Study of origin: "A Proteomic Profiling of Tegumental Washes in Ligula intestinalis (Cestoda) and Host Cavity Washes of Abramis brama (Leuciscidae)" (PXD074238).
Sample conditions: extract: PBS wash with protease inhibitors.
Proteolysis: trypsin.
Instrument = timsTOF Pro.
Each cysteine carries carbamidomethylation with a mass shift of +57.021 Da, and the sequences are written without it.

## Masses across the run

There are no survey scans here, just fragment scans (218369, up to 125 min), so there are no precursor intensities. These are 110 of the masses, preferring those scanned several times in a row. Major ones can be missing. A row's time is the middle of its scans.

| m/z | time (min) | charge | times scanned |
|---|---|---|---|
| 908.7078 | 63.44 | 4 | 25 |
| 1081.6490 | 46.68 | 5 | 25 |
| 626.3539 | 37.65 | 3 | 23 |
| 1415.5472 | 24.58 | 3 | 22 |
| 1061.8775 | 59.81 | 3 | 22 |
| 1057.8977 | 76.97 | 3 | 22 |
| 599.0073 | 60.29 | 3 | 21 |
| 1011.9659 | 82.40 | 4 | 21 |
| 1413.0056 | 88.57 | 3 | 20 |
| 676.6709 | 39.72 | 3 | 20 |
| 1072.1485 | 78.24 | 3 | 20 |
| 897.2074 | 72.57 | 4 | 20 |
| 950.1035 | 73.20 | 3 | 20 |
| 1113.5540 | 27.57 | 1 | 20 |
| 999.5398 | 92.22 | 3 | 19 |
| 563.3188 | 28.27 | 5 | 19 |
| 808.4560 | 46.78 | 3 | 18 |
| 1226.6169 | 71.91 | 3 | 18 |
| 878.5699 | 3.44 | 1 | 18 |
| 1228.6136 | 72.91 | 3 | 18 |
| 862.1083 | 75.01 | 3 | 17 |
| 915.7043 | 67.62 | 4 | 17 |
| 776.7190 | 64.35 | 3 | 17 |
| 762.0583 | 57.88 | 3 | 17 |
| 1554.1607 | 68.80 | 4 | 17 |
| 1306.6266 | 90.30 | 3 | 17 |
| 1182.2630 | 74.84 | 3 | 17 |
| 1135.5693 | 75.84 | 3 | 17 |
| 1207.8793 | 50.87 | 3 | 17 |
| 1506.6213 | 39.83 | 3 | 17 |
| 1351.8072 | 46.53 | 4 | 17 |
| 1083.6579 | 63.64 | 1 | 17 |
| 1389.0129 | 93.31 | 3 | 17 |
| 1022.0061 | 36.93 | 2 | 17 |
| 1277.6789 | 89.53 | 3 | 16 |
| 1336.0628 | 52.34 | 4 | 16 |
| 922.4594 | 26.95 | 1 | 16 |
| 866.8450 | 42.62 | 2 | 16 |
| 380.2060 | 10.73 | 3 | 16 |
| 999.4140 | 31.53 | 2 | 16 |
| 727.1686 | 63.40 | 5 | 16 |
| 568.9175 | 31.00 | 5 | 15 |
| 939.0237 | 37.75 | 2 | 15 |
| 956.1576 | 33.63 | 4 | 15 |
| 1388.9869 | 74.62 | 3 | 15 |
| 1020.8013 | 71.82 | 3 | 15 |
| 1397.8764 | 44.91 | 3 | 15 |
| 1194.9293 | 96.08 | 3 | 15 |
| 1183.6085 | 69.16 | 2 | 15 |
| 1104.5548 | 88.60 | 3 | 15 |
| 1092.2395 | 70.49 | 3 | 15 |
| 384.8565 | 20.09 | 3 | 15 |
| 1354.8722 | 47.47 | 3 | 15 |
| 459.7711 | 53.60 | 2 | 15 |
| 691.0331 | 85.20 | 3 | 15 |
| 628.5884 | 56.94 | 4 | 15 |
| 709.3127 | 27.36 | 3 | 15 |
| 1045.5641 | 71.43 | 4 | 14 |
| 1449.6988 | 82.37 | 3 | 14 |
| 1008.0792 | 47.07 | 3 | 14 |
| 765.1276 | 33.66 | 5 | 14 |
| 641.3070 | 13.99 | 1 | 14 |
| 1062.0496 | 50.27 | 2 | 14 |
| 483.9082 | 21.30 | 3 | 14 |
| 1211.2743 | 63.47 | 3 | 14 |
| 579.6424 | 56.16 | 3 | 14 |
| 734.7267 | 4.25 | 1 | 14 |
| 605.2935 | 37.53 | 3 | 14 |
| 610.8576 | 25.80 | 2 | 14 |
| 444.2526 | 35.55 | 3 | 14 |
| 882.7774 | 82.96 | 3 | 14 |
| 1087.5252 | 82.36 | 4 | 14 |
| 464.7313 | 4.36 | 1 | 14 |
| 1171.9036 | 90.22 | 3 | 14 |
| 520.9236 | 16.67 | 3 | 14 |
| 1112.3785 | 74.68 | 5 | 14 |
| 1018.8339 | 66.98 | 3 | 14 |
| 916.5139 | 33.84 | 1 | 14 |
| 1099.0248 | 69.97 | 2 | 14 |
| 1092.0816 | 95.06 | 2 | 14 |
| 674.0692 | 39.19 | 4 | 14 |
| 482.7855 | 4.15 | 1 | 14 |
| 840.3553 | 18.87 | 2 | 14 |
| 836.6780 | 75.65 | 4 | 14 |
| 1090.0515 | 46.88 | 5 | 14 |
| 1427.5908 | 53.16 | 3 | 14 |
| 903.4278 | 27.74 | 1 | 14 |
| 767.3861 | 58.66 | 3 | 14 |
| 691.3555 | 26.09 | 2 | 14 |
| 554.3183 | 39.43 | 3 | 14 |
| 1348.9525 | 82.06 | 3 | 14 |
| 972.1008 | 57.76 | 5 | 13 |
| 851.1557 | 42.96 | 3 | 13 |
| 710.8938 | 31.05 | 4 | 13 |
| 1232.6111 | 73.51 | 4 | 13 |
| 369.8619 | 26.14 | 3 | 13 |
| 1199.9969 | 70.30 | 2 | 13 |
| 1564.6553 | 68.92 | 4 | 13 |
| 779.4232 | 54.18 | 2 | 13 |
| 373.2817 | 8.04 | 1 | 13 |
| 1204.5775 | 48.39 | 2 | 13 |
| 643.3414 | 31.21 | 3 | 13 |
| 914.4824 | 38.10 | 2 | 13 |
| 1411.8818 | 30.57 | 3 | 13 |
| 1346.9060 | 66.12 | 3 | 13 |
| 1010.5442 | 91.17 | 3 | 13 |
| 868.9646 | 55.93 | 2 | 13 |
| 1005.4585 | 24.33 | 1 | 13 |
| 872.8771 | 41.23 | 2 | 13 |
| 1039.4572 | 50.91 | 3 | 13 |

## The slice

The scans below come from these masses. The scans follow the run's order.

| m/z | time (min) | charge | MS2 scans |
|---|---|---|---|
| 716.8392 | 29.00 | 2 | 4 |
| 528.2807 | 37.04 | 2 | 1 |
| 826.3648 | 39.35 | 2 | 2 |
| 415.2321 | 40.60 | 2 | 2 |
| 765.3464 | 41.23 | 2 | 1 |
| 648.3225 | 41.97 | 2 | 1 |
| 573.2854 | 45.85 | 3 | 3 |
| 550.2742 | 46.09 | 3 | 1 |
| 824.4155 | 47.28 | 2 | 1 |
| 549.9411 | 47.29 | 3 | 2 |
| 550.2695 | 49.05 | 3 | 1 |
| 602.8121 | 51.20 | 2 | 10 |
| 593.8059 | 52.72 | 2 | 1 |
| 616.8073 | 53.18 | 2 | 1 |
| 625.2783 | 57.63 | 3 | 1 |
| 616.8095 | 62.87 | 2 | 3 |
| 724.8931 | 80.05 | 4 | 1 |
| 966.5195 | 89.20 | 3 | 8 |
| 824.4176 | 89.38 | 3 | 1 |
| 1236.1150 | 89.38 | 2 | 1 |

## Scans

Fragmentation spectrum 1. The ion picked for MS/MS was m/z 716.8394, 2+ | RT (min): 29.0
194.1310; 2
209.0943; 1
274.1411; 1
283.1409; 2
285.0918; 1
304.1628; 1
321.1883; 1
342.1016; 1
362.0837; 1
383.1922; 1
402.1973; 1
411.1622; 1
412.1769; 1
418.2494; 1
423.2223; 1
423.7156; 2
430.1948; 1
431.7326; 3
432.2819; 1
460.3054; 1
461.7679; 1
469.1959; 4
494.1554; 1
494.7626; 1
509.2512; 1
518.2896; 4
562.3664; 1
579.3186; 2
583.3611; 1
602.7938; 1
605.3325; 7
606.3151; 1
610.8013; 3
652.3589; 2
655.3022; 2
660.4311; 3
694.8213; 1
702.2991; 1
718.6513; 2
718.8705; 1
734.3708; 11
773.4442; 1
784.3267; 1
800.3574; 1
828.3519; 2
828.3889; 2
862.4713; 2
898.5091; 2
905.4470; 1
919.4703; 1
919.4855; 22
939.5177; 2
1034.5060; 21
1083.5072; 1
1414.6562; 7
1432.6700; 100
Call: (-17.03)-QTWDGKESTIER [confident]
Matched peaks:
304.1628 → y2
402.1973 → internal-GKES
423.2223 → y7-NH3²⁺
430.1948 → internal-DGKE
431.7326 → y7²⁺
509.2512 → y9-NH3²⁺
518.2896 → y4
605.3325 → y5
610.8013 → y10²⁺
734.3708 → y6
800.3574 → a7
828.3519 → b7
862.4713 → y7
919.4855 → y8
1034.5060 → y9
1432.6700 → precursor

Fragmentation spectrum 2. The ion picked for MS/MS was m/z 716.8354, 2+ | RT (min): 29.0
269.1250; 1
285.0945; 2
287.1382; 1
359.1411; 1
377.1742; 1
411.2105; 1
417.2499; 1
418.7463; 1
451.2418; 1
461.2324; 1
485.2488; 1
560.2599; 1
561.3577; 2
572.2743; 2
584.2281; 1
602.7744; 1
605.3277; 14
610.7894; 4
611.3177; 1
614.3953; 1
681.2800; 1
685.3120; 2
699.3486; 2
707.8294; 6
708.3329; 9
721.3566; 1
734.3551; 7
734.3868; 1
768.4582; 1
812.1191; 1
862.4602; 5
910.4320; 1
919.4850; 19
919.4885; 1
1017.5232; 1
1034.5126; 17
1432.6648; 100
Same precursor as scan 1 and at about the same time. Recurring here: that scan's y5, y6, y7, y8, y9 and y10²⁺.
Call: (-17.03)-QTWDGKESTIER [confident]
Matched peaks:
287.1382 → y2-NH3
417.2499 → y3
451.2418 → y8-H2O²⁺
605.3277 → y5
610.7894 → y10²⁺
707.8294 → precursor-H2O²⁺
708.3329 → precursor-NH3²⁺
734.3551 → y6
862.4602 → y7
919.4850 → y8
1034.5126 → y9
1432.6648 → precursor

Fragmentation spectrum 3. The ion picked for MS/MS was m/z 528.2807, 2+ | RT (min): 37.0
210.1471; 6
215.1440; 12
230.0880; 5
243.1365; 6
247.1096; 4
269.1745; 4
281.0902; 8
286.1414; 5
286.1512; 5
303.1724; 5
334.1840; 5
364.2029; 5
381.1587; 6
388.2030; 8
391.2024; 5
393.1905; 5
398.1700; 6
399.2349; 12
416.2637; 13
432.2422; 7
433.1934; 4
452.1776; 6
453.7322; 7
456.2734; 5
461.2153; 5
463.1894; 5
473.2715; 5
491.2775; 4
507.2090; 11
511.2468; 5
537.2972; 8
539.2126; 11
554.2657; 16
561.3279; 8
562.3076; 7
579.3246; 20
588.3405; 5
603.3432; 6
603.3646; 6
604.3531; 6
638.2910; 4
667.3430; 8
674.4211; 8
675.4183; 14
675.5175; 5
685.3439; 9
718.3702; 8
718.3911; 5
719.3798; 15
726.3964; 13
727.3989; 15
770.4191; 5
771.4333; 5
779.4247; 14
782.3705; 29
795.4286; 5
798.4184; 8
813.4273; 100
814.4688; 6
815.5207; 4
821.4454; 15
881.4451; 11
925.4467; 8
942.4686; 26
Call: LESFYIQR [confident]
Matched peaks:
243.1365 → b2
286.1512 → y2-NH3
398.1700 → internal-SFY
399.2349 → y3-NH3
416.2637 → y3
562.3076 → y4-NH3
579.3246 → y4
726.3964 → y5
795.4286 → y6-H2O
813.4273 → y6
881.4451 → b7
925.4467 → y7-NH3
942.4686 → y7

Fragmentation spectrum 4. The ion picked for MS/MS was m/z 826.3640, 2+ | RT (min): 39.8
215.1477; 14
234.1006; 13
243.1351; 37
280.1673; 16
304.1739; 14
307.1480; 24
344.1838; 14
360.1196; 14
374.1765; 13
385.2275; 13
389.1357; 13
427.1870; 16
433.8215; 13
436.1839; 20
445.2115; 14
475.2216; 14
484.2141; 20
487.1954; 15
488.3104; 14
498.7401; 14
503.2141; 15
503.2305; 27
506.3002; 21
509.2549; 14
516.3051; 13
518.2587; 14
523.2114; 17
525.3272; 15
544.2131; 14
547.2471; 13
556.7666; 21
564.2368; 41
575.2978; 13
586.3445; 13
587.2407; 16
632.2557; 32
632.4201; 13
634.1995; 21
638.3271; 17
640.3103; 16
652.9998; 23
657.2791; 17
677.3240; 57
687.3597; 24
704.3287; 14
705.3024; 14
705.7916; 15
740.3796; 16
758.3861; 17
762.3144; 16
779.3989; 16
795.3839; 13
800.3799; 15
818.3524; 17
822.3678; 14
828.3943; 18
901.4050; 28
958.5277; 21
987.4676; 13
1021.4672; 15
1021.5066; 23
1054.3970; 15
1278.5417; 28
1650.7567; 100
Call: ELMEEEDVLQECK [confident]
Matched peaks:
243.1351 → b2
307.1480 → y2
374.1765 → b3
436.1839 → y3
475.2216 → a4
503.2141 → b4
564.2368 → y4
632.2557 → b5
677.3240 → y5
705.3024 → y11²⁺
758.3861 → y6-H2O
1278.5417 → y10

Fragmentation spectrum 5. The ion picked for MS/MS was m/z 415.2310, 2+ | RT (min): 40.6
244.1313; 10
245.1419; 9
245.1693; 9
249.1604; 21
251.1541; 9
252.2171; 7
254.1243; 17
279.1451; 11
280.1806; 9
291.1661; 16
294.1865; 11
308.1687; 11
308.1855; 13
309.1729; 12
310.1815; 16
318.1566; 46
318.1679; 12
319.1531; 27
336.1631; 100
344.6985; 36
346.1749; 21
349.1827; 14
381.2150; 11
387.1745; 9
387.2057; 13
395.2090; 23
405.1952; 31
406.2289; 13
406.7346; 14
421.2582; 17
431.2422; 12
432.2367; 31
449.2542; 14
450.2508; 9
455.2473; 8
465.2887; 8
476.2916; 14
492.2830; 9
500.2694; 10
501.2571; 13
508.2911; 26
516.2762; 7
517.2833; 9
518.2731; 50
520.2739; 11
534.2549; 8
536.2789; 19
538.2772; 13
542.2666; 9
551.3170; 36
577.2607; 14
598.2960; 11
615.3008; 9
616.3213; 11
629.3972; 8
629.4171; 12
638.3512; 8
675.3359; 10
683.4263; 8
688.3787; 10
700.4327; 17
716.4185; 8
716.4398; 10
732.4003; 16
Call: (+27.99)-IHGISFK [tentative]; (+27.99)-IHGLSFK [tentative]
The I/L forms fit the peaks equally well.
Matched peaks (best match):
251.1541 → a2
279.1451 → b2
294.1865 → y2
308.1687 → a3
318.1566 → b3-H2O
336.1631 → b3
344.6985 → y6²⁺
381.2150 → y3
406.2289 → precursor-H2O²⁺
421.2582 → a4
431.2422 → b4-H2O
449.2542 → b4
476.2916 → y4-H2O
508.2911 → a5
518.2731 → b5-H2O
536.2789 → b5
551.3170 → y5
688.3787 → y6

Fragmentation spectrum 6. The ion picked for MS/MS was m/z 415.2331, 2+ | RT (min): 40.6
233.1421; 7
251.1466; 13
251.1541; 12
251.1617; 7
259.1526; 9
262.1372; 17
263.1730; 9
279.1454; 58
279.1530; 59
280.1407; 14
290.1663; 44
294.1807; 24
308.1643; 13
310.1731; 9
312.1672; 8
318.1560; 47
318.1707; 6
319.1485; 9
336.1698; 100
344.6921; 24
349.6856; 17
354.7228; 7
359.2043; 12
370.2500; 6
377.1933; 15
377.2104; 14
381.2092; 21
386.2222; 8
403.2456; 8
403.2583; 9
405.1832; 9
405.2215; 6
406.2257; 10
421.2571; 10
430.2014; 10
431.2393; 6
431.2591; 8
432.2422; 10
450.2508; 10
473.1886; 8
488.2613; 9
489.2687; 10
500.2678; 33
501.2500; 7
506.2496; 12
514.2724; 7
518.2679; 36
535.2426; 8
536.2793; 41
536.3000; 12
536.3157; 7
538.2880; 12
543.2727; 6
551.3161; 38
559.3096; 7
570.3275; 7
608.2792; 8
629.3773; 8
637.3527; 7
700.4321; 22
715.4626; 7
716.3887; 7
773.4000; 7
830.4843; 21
Call: (+27.99)-IHGISFK [tentative]; (+27.99)-IHGLSFK [tentative]
The I/L forms fit the peaks equally well.
Matched peaks (best match):
251.1466 → a2
279.1454 → b2
294.1807 → y2
318.1560 → b3-H2O
336.1698 → b3
344.6921 → y6²⁺
381.2092 → y3
406.2257 → precursor-H2O²⁺
431.2393 → b4-H2O
518.2679 → b5-H2O
536.2793 → b5
551.3161 → y5

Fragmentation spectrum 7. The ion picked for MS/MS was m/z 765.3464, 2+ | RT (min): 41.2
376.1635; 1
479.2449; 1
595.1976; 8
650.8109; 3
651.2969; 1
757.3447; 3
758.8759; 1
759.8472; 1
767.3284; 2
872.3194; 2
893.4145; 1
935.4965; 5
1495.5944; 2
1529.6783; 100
Call: unknown

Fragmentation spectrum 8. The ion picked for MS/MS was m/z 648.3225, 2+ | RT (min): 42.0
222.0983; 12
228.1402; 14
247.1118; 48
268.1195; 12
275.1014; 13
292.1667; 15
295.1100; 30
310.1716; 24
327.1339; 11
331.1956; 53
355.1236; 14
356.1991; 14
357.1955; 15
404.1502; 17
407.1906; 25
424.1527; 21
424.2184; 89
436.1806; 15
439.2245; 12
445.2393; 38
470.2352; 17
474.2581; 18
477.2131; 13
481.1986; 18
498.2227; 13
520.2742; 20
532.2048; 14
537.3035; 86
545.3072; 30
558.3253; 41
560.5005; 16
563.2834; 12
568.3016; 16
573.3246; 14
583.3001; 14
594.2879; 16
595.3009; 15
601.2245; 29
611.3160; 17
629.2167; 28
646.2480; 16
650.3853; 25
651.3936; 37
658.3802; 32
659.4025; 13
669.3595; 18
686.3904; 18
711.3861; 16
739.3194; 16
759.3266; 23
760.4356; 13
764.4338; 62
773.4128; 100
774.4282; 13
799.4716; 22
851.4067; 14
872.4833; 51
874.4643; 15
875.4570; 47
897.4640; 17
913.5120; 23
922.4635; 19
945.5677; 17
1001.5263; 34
Call: (-17.03)-QYEQNIINYK [confident]
Matched peaks:
247.1118 → a2
275.1014 → b2
292.1667 → y2-H2O
310.1716 → y2
404.1502 → b3
407.1906 → y3-NH3
424.2184 → y3
520.2742 → y4-NH3
532.2048 → b4
537.3035 → y4
629.2167 → b5-NH3
646.2480 → b5
650.3853 → y5
759.3266 → b6
764.4338 → y6
875.4570 → y7-NH3

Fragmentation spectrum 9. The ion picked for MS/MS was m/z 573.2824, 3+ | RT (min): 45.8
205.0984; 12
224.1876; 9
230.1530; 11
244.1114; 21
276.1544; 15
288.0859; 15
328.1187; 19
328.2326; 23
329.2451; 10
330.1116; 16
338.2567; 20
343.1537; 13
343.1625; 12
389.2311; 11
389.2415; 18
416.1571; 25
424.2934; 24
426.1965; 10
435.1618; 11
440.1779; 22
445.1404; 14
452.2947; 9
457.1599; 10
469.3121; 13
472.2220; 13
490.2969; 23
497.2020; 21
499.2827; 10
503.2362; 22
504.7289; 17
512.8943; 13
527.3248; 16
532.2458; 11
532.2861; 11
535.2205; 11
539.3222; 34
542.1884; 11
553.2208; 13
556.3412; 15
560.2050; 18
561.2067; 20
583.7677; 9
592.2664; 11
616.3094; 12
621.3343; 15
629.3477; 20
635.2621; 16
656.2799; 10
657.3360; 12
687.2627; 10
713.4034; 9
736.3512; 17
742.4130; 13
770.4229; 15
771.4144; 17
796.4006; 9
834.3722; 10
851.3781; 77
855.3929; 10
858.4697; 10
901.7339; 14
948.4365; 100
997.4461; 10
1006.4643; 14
Call: no reliable match

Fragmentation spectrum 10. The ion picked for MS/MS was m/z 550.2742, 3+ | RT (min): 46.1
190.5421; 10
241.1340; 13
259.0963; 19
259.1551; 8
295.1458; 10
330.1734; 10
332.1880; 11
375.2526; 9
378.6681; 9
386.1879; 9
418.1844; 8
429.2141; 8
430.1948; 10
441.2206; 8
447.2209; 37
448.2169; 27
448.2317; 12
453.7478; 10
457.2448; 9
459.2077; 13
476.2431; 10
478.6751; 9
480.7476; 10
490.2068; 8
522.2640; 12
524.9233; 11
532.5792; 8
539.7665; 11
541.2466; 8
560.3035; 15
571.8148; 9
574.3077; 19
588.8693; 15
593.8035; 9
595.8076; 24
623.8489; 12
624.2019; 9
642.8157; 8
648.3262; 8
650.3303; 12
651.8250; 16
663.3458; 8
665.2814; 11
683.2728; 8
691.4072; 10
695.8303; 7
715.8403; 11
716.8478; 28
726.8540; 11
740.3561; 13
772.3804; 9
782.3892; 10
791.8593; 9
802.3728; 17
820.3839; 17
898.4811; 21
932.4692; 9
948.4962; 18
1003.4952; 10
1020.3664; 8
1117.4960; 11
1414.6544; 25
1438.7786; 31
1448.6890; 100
Call: SIEELEKEMLN(+0.98)GQK [fairly confident]
Matched peaks:
332.1880 → y3
430.1948 → y4-NH3
447.2209 → y4
459.2077 → b4
560.3035 → y5
595.8076 → y10²⁺
651.8250 → y11-NH3²⁺
715.8403 → y12-H2O²⁺
772.3804 → y13-H2O²⁺
802.3728 → y7-H2O
820.3839 → y7
1448.6890 → y12

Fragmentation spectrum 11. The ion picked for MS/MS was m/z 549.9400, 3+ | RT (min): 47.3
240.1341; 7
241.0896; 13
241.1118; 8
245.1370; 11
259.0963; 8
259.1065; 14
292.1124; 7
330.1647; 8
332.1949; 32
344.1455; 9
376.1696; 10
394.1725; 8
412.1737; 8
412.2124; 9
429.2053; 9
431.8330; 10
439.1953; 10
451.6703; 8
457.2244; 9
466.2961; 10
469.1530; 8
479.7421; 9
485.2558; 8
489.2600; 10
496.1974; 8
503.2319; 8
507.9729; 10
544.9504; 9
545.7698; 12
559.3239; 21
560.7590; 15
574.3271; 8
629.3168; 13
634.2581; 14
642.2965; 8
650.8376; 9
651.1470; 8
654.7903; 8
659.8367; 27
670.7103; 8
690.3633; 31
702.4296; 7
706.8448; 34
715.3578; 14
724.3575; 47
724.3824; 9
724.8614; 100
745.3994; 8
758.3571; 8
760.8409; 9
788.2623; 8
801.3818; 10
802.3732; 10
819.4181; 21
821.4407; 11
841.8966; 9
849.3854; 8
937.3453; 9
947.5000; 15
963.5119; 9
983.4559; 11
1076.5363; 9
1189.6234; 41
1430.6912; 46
Call: SIEELEKEMLNGQK [confident]
Matched peaks:
330.1647 → b3
332.1949 → y3
429.2053 → y4-NH3
479.7421 → b8²⁺
559.3239 → y5
650.8376 → y11-H2O²⁺
659.8367 → y11²⁺
690.3633 → y6
715.3578 → y12-H2O²⁺
724.3575 → y12²⁺
801.3818 → y7-H2O
802.3732 → y7-NH3
819.4181 → y7
947.5000 → y8
1076.5363 → y9
1189.6234 → y10
1430.6912 → y12-NH3

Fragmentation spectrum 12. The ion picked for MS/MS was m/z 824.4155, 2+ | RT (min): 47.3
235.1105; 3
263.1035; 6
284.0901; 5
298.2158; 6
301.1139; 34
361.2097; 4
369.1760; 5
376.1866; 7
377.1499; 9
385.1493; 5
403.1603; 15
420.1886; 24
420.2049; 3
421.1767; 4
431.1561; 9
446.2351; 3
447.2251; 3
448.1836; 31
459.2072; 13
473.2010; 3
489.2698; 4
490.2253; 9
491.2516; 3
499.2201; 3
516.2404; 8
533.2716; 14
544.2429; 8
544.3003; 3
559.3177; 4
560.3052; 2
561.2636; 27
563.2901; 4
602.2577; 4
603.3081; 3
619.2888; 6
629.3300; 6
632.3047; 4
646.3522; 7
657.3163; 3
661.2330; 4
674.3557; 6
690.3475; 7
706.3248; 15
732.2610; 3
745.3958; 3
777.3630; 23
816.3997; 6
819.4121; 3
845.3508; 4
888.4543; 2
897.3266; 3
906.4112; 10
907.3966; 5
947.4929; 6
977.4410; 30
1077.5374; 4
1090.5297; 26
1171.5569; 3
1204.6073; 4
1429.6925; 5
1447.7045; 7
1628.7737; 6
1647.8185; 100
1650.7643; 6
Compared with scan 10, this peptide measures about 0.98 Da lighter. Shared peaks include scan 10's b4. Moved by the same mass: scan 10's y4 to 446.2351, y5 to 559.3177, y12 to 1447.7045.
Call: SIEELEKEMLNGQK [fairly confident]
Matched peaks:
446.2351 → y4
459.2072 → b4
559.3177 → y5
947.4929 → y8
1429.6925 → y12-H2O
1447.7045 → y12
1647.8185 → precursor

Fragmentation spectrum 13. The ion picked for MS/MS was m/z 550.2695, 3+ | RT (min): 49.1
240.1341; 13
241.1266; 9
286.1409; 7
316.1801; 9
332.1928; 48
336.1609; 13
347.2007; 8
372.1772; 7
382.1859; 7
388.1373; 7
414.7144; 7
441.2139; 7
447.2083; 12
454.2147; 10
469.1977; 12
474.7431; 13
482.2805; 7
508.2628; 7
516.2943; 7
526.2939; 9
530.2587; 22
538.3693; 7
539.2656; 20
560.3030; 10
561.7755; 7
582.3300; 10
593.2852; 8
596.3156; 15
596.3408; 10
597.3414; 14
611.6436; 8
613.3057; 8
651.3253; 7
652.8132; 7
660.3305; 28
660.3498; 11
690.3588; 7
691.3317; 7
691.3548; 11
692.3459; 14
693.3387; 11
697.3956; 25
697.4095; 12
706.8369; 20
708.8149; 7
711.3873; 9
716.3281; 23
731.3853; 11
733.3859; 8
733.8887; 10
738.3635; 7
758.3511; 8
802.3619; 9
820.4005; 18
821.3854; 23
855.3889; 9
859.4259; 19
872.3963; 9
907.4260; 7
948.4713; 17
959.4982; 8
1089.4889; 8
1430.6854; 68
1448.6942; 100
The same precursor as scan 10, but 3 min later. Recurring here: scan 10's y3, y5 and y12.
Call: SIEELEKEMLN(+0.98)GQK [confident]
Matched peaks:
286.1409 → internal-LN(+0.98)G
332.1928 → y3
372.1772 → internal-IEE
474.7431 → y8²⁺
530.2587 → y9-H2O²⁺
539.2656 → y9²⁺
560.3030 → y5
593.2852 → b10-NH3²⁺
651.3253 → y11-H2O²⁺
660.3305 → y11²⁺
716.3281 → y12-NH3²⁺
948.4713 → y8
1430.6854 → y12-H2O
1448.6942 → y12

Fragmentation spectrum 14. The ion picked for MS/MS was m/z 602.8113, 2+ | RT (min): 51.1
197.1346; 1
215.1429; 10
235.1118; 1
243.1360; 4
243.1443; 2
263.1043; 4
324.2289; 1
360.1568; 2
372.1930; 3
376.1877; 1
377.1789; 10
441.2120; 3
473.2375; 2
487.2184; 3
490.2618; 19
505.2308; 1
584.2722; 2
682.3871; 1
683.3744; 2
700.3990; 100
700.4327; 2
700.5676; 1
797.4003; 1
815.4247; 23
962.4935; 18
Call: ELFDPIISDR [confident]
Matched peaks:
243.1360 → b2
263.1043 → internal-FD
324.2289 → internal-PII
360.1568 → internal-FDP
372.1930 → b3-H2O
376.1877 → internal-LFD
377.1789 → y3
473.2375 → y4-NH3
487.2184 → b4-H2O
490.2618 → y4
505.2308 → b4
584.2722 → b5-H2O
682.3871 → y6-H2O
683.3744 → y6-NH3
700.3990 → y6
815.4247 → y7
962.4935 → y8

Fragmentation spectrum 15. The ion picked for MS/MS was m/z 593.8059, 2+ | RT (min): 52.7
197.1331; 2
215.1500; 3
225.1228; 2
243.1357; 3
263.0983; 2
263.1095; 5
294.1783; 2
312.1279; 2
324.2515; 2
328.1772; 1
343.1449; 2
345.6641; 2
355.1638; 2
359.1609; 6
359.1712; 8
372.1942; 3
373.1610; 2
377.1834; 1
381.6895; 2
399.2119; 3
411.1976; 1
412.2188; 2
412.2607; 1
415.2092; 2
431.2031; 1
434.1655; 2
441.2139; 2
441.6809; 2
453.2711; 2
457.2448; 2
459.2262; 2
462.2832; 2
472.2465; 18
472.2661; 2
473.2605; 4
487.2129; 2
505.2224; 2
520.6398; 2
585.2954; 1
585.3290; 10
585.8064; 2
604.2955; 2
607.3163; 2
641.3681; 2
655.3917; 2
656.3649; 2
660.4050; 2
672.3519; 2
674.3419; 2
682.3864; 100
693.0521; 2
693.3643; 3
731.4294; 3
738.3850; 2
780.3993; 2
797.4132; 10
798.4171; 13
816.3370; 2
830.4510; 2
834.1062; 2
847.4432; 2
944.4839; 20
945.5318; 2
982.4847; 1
Compared with scan 14, the neutral mass is about 18.01 Da lighter. Recurring here: scan 14's b2 and b4. Moved by the same mass: scan 14's y3 to 359.1712, y4 to 472.2465, y6 to 682.3864, y7 to 797.4132, y8 to 944.4839.
Call: ELFDPIISD(-18.01)R [tentative]; ELFDPIIS(-18.01)DR [doubtful]
Localization is not certain.
Matched peaks (best match):
225.1228 → b2-H2O
243.1357 → b2
359.1712 → y3
372.1942 → b3-H2O
399.2119 → y7²⁺
472.2465 → y4
487.2129 → b4-H2O
505.2224 → b4
585.2954 → precursor-NH3²⁺
585.3290 → y5
682.3864 → y6
780.3993 → y7-NH3
797.4132 → y7
944.4839 → y8

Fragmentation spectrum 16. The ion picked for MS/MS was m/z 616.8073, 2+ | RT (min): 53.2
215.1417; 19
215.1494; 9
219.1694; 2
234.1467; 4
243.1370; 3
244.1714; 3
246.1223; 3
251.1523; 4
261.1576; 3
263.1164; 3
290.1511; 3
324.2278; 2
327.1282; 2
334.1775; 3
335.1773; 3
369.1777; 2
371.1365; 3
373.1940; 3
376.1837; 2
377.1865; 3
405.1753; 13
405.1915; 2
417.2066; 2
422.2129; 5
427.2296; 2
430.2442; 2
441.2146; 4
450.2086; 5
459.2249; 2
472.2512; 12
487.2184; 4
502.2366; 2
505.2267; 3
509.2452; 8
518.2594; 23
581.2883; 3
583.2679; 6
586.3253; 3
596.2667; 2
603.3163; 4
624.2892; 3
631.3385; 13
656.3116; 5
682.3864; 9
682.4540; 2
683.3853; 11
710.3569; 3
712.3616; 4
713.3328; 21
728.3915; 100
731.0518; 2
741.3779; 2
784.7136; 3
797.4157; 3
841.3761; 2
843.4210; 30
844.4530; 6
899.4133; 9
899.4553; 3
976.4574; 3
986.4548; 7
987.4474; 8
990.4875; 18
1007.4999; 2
Relative to scan 14, this peptide measures about 27.99 Da heavier. Shared peaks include that scan's b2 and b4. Moved by the same mass: scan 14's y3 to 405.1753, y4 to 518.2594, y6 to 728.3915, y7 to 843.4210, y8 to 990.4875.
Call: ELFDPIIS(+27.99)DR [fairly confident]
Matched peaks:
215.1417 → a2
243.1370 → b2
261.1576 → internal-LF
290.1511 → y2
324.2278 → internal-PII
376.1837 → internal-LFD
405.1753 → y3
422.2129 → y7²⁺
487.2184 → b4-H2O
505.2267 → b4
518.2594 → y4
631.3385 → y5
728.3915 → y6
843.4210 → y7
990.4875 → y8

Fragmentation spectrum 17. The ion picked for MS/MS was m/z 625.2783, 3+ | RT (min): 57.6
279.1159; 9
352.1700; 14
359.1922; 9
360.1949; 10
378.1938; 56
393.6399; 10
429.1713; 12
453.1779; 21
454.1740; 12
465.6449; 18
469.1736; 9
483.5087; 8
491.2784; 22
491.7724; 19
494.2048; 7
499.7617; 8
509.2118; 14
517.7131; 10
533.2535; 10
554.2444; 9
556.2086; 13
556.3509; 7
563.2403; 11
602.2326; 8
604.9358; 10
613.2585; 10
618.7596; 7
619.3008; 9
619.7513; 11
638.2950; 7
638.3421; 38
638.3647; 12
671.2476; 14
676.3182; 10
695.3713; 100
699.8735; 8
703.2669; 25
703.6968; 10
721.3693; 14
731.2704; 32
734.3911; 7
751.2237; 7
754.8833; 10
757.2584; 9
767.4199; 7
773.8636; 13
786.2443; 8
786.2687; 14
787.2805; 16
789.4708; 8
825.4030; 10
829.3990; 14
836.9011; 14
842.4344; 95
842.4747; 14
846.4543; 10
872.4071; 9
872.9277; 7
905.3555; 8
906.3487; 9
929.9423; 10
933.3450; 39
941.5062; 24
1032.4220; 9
Call: MAEDHSDFVFGFISGSK [confident]
Matched peaks:
360.1949 → y4-H2O
378.1938 → y4
393.6399 → b7²⁺
491.2784 → y5
618.7596 → b11²⁺
638.3421 → y6
671.2476 → b6
695.3713 → y7
786.2687 → b7
825.4030 → y8-NH3
842.4344 → y8
933.3450 → b8
941.5062 → y9
1032.4220 → b9

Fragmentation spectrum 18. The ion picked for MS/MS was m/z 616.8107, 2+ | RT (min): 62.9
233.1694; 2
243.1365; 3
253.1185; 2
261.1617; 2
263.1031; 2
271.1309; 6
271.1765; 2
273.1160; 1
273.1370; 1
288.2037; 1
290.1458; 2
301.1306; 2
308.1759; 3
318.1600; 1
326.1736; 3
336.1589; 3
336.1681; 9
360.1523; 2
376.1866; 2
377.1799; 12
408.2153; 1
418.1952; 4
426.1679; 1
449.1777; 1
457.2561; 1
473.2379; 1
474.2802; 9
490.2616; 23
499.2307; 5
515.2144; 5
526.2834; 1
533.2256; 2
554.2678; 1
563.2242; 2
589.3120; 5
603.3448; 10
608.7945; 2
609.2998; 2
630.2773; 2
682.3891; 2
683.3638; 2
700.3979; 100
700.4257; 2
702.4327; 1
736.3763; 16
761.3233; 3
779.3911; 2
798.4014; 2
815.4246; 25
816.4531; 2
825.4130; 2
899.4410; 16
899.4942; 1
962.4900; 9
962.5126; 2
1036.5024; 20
Against scan 14, the neutral mass is about 28.00 Da heavier. Recurring here: scan 14's y3, y4, y6, y7 and y8. Shifted by that mass: scan 14's b2 to 271.1309, b4 to 533.2256.
Call: (+27.99)-ELFDPIISDR [fairly confident]
Matched peaks:
243.1365 → a2
253.1185 → b2-H2O
261.1617 → internal-LF
263.1031 → internal-FD
271.1309 → b2
273.1160 → y2-NH3
290.1458 → y2
326.1736 → internal-DPI
360.1523 → y3-NH3
376.1866 → internal-LFD
377.1799 → y3
408.2153 → y7²⁺
418.1952 → b3
473.2379 → y4-NH3
490.2616 → y4
515.2144 → b4-H2O
526.2834 → internal-PIISD
533.2256 → b4
603.3448 → y5
630.2773 → b5
682.3891 → y6-H2O
683.3638 → y6-NH3
700.3979 → y6
798.4014 → y7-NH3
815.4246 → y7
962.4900 → y8

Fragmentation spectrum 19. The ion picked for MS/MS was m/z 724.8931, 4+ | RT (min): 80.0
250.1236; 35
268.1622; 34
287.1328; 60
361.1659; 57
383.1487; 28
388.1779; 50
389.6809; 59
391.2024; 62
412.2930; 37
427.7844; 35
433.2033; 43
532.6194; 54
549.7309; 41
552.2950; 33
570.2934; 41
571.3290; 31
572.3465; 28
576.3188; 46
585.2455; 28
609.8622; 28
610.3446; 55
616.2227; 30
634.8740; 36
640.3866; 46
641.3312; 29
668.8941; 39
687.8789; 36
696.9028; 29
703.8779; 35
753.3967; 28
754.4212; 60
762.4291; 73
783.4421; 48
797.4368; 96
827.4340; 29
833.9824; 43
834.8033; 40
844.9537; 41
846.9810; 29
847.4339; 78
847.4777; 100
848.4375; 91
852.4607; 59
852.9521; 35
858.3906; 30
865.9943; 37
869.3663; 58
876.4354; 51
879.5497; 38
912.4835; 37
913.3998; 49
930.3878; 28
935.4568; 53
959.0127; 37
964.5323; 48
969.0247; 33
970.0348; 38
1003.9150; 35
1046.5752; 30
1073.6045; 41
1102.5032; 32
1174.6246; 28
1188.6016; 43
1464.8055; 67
Call: GLIKEPLKSVDPNMAVMLLNYLYFK [fairly confident]
Matched peaks:
412.2930 → b4
687.8789 → y11²⁺
753.3967 → y12²⁺
797.4368 → b15²⁺
846.9810 → b16²⁺
847.4339 → y6
879.5497 → b8
912.4835 → b17²⁺
969.0247 → b18²⁺
1073.6045 → y8

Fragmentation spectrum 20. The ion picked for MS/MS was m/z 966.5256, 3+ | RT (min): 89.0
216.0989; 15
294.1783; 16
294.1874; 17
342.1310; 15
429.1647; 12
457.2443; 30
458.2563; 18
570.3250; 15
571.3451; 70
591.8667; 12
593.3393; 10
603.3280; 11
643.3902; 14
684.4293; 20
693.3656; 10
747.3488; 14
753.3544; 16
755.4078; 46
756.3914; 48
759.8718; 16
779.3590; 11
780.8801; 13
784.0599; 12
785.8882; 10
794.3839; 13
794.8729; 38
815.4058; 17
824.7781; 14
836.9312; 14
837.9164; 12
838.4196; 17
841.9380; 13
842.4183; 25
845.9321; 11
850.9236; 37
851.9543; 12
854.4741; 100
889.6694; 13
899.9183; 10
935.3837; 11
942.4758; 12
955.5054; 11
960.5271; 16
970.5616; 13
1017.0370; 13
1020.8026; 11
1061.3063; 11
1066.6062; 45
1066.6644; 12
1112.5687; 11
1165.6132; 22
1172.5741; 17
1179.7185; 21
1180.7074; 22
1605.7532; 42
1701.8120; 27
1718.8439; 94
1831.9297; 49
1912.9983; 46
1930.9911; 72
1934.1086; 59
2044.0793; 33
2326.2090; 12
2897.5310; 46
Call: GLIKEPLKSVDPNMAVMLLNYLYFK isolated at M+1 [doubtful]; GLIKEPLKSVDPN(+0.98)MAVMLLNYLYFK [doubtful]
Deamidation and a 13C precursor both add about 1 Da.
Matched peaks (best match):
294.1783 → y2
457.2443 → y3
570.3250 → y4
960.5271 → y7
1180.7074 → b11
1831.9297 → y15
1912.9983 → y16-H2O
1930.9911 → y16

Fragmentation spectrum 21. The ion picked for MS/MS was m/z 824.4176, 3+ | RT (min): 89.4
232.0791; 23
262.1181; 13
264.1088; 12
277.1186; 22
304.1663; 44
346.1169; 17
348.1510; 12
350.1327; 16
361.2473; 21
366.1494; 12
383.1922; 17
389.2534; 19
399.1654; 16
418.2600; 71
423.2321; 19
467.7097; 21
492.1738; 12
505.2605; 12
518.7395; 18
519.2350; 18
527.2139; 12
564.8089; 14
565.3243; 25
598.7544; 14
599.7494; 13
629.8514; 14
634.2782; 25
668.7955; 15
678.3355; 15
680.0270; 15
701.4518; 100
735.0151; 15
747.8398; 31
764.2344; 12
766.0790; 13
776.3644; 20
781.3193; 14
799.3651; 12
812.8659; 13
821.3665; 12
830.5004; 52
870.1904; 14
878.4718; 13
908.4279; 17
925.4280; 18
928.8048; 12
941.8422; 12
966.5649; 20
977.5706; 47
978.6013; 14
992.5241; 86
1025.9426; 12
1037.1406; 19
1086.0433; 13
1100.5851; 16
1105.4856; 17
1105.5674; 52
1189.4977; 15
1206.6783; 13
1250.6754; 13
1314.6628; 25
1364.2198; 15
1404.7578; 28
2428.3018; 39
Call: FGVLFNDDQCANLFEALVGTLK [fairly confident]
Matched peaks:
304.1663 → b3
346.1169 → internal-CAN
361.2473 → y3
418.2600 → y4
492.1738 → internal-FNDD
629.8514 → y12-NH3²⁺
701.4518 → y7
776.3644 → b7-NH3
830.5004 → y8
908.4279 → b8
977.5706 → y9

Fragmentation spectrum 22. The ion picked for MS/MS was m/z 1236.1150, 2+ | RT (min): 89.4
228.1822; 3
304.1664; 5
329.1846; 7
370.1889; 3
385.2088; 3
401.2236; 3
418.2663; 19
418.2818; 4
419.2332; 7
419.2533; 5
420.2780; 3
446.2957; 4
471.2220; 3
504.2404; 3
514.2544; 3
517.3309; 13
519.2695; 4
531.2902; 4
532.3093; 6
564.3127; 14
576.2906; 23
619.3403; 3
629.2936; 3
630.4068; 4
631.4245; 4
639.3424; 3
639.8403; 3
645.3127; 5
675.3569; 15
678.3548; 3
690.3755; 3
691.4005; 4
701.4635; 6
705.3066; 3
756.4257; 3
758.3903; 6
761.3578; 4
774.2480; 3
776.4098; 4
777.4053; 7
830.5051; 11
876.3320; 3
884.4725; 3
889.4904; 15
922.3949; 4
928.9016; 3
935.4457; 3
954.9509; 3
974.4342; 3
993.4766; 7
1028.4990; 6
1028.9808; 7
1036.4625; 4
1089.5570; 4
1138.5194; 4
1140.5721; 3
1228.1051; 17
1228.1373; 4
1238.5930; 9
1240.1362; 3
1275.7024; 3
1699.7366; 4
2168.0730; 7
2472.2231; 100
The same neutral mass as scan 21, in a different charge state and at about the same time. Recurring here: that scan's b3, y4, y7 and y8.
Call: FGVLFNDDQCANLFEALVGTLK [fairly confident]
Matched peaks:
304.1664 → b3
418.2663 → y4
517.3309 → y5
564.3127 → b5
630.4068 → y6
678.3548 → b6
701.4635 → y7
830.5051 → y8
1036.4625 → b9
2168.0730 → y19

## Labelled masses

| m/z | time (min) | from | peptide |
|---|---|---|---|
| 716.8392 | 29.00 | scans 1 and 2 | (-17.03)-QTWDGKESTIER |
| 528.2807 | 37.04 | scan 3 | LESFYIQR |
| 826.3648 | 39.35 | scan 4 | ELMEEEDVLQECK |
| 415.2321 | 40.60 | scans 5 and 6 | (+27.99)-IHGISFK (I or L uncertain) |
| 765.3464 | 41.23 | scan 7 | not assigned |
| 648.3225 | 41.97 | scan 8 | (-17.03)-QYEQNIINYK |
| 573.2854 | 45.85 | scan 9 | not assigned |
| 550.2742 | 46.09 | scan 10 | SIEELEKEMLN(+0.98)GQK |
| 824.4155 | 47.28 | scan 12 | SIEELEKEMLNGQK |
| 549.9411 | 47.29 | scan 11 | SIEELEKEMLNGQK |
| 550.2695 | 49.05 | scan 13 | SIEELEKEMLN(+0.98)GQK |
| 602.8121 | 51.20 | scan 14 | ELFDPIISDR |
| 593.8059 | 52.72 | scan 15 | ELFDPIISD(-18.01)R (site uncertain) |
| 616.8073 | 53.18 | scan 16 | ELFDPIIS(+27.99)DR |
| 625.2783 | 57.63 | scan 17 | MAEDHSDFVFGFISGSK |
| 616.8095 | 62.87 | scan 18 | (+27.99)-ELFDPIISDR |
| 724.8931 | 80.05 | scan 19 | GLIKEPLKSVDPNMAVMLLNYLYFK |
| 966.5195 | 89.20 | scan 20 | GLIKEPLKSVDPNMAVMLLNYLYFK isolated at M+1 (only a guess) |
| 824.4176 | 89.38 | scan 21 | FGVLFNDDQCANLFEALVGTLK |
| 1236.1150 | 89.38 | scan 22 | FGVLFNDDQCANLFEALVGTLK |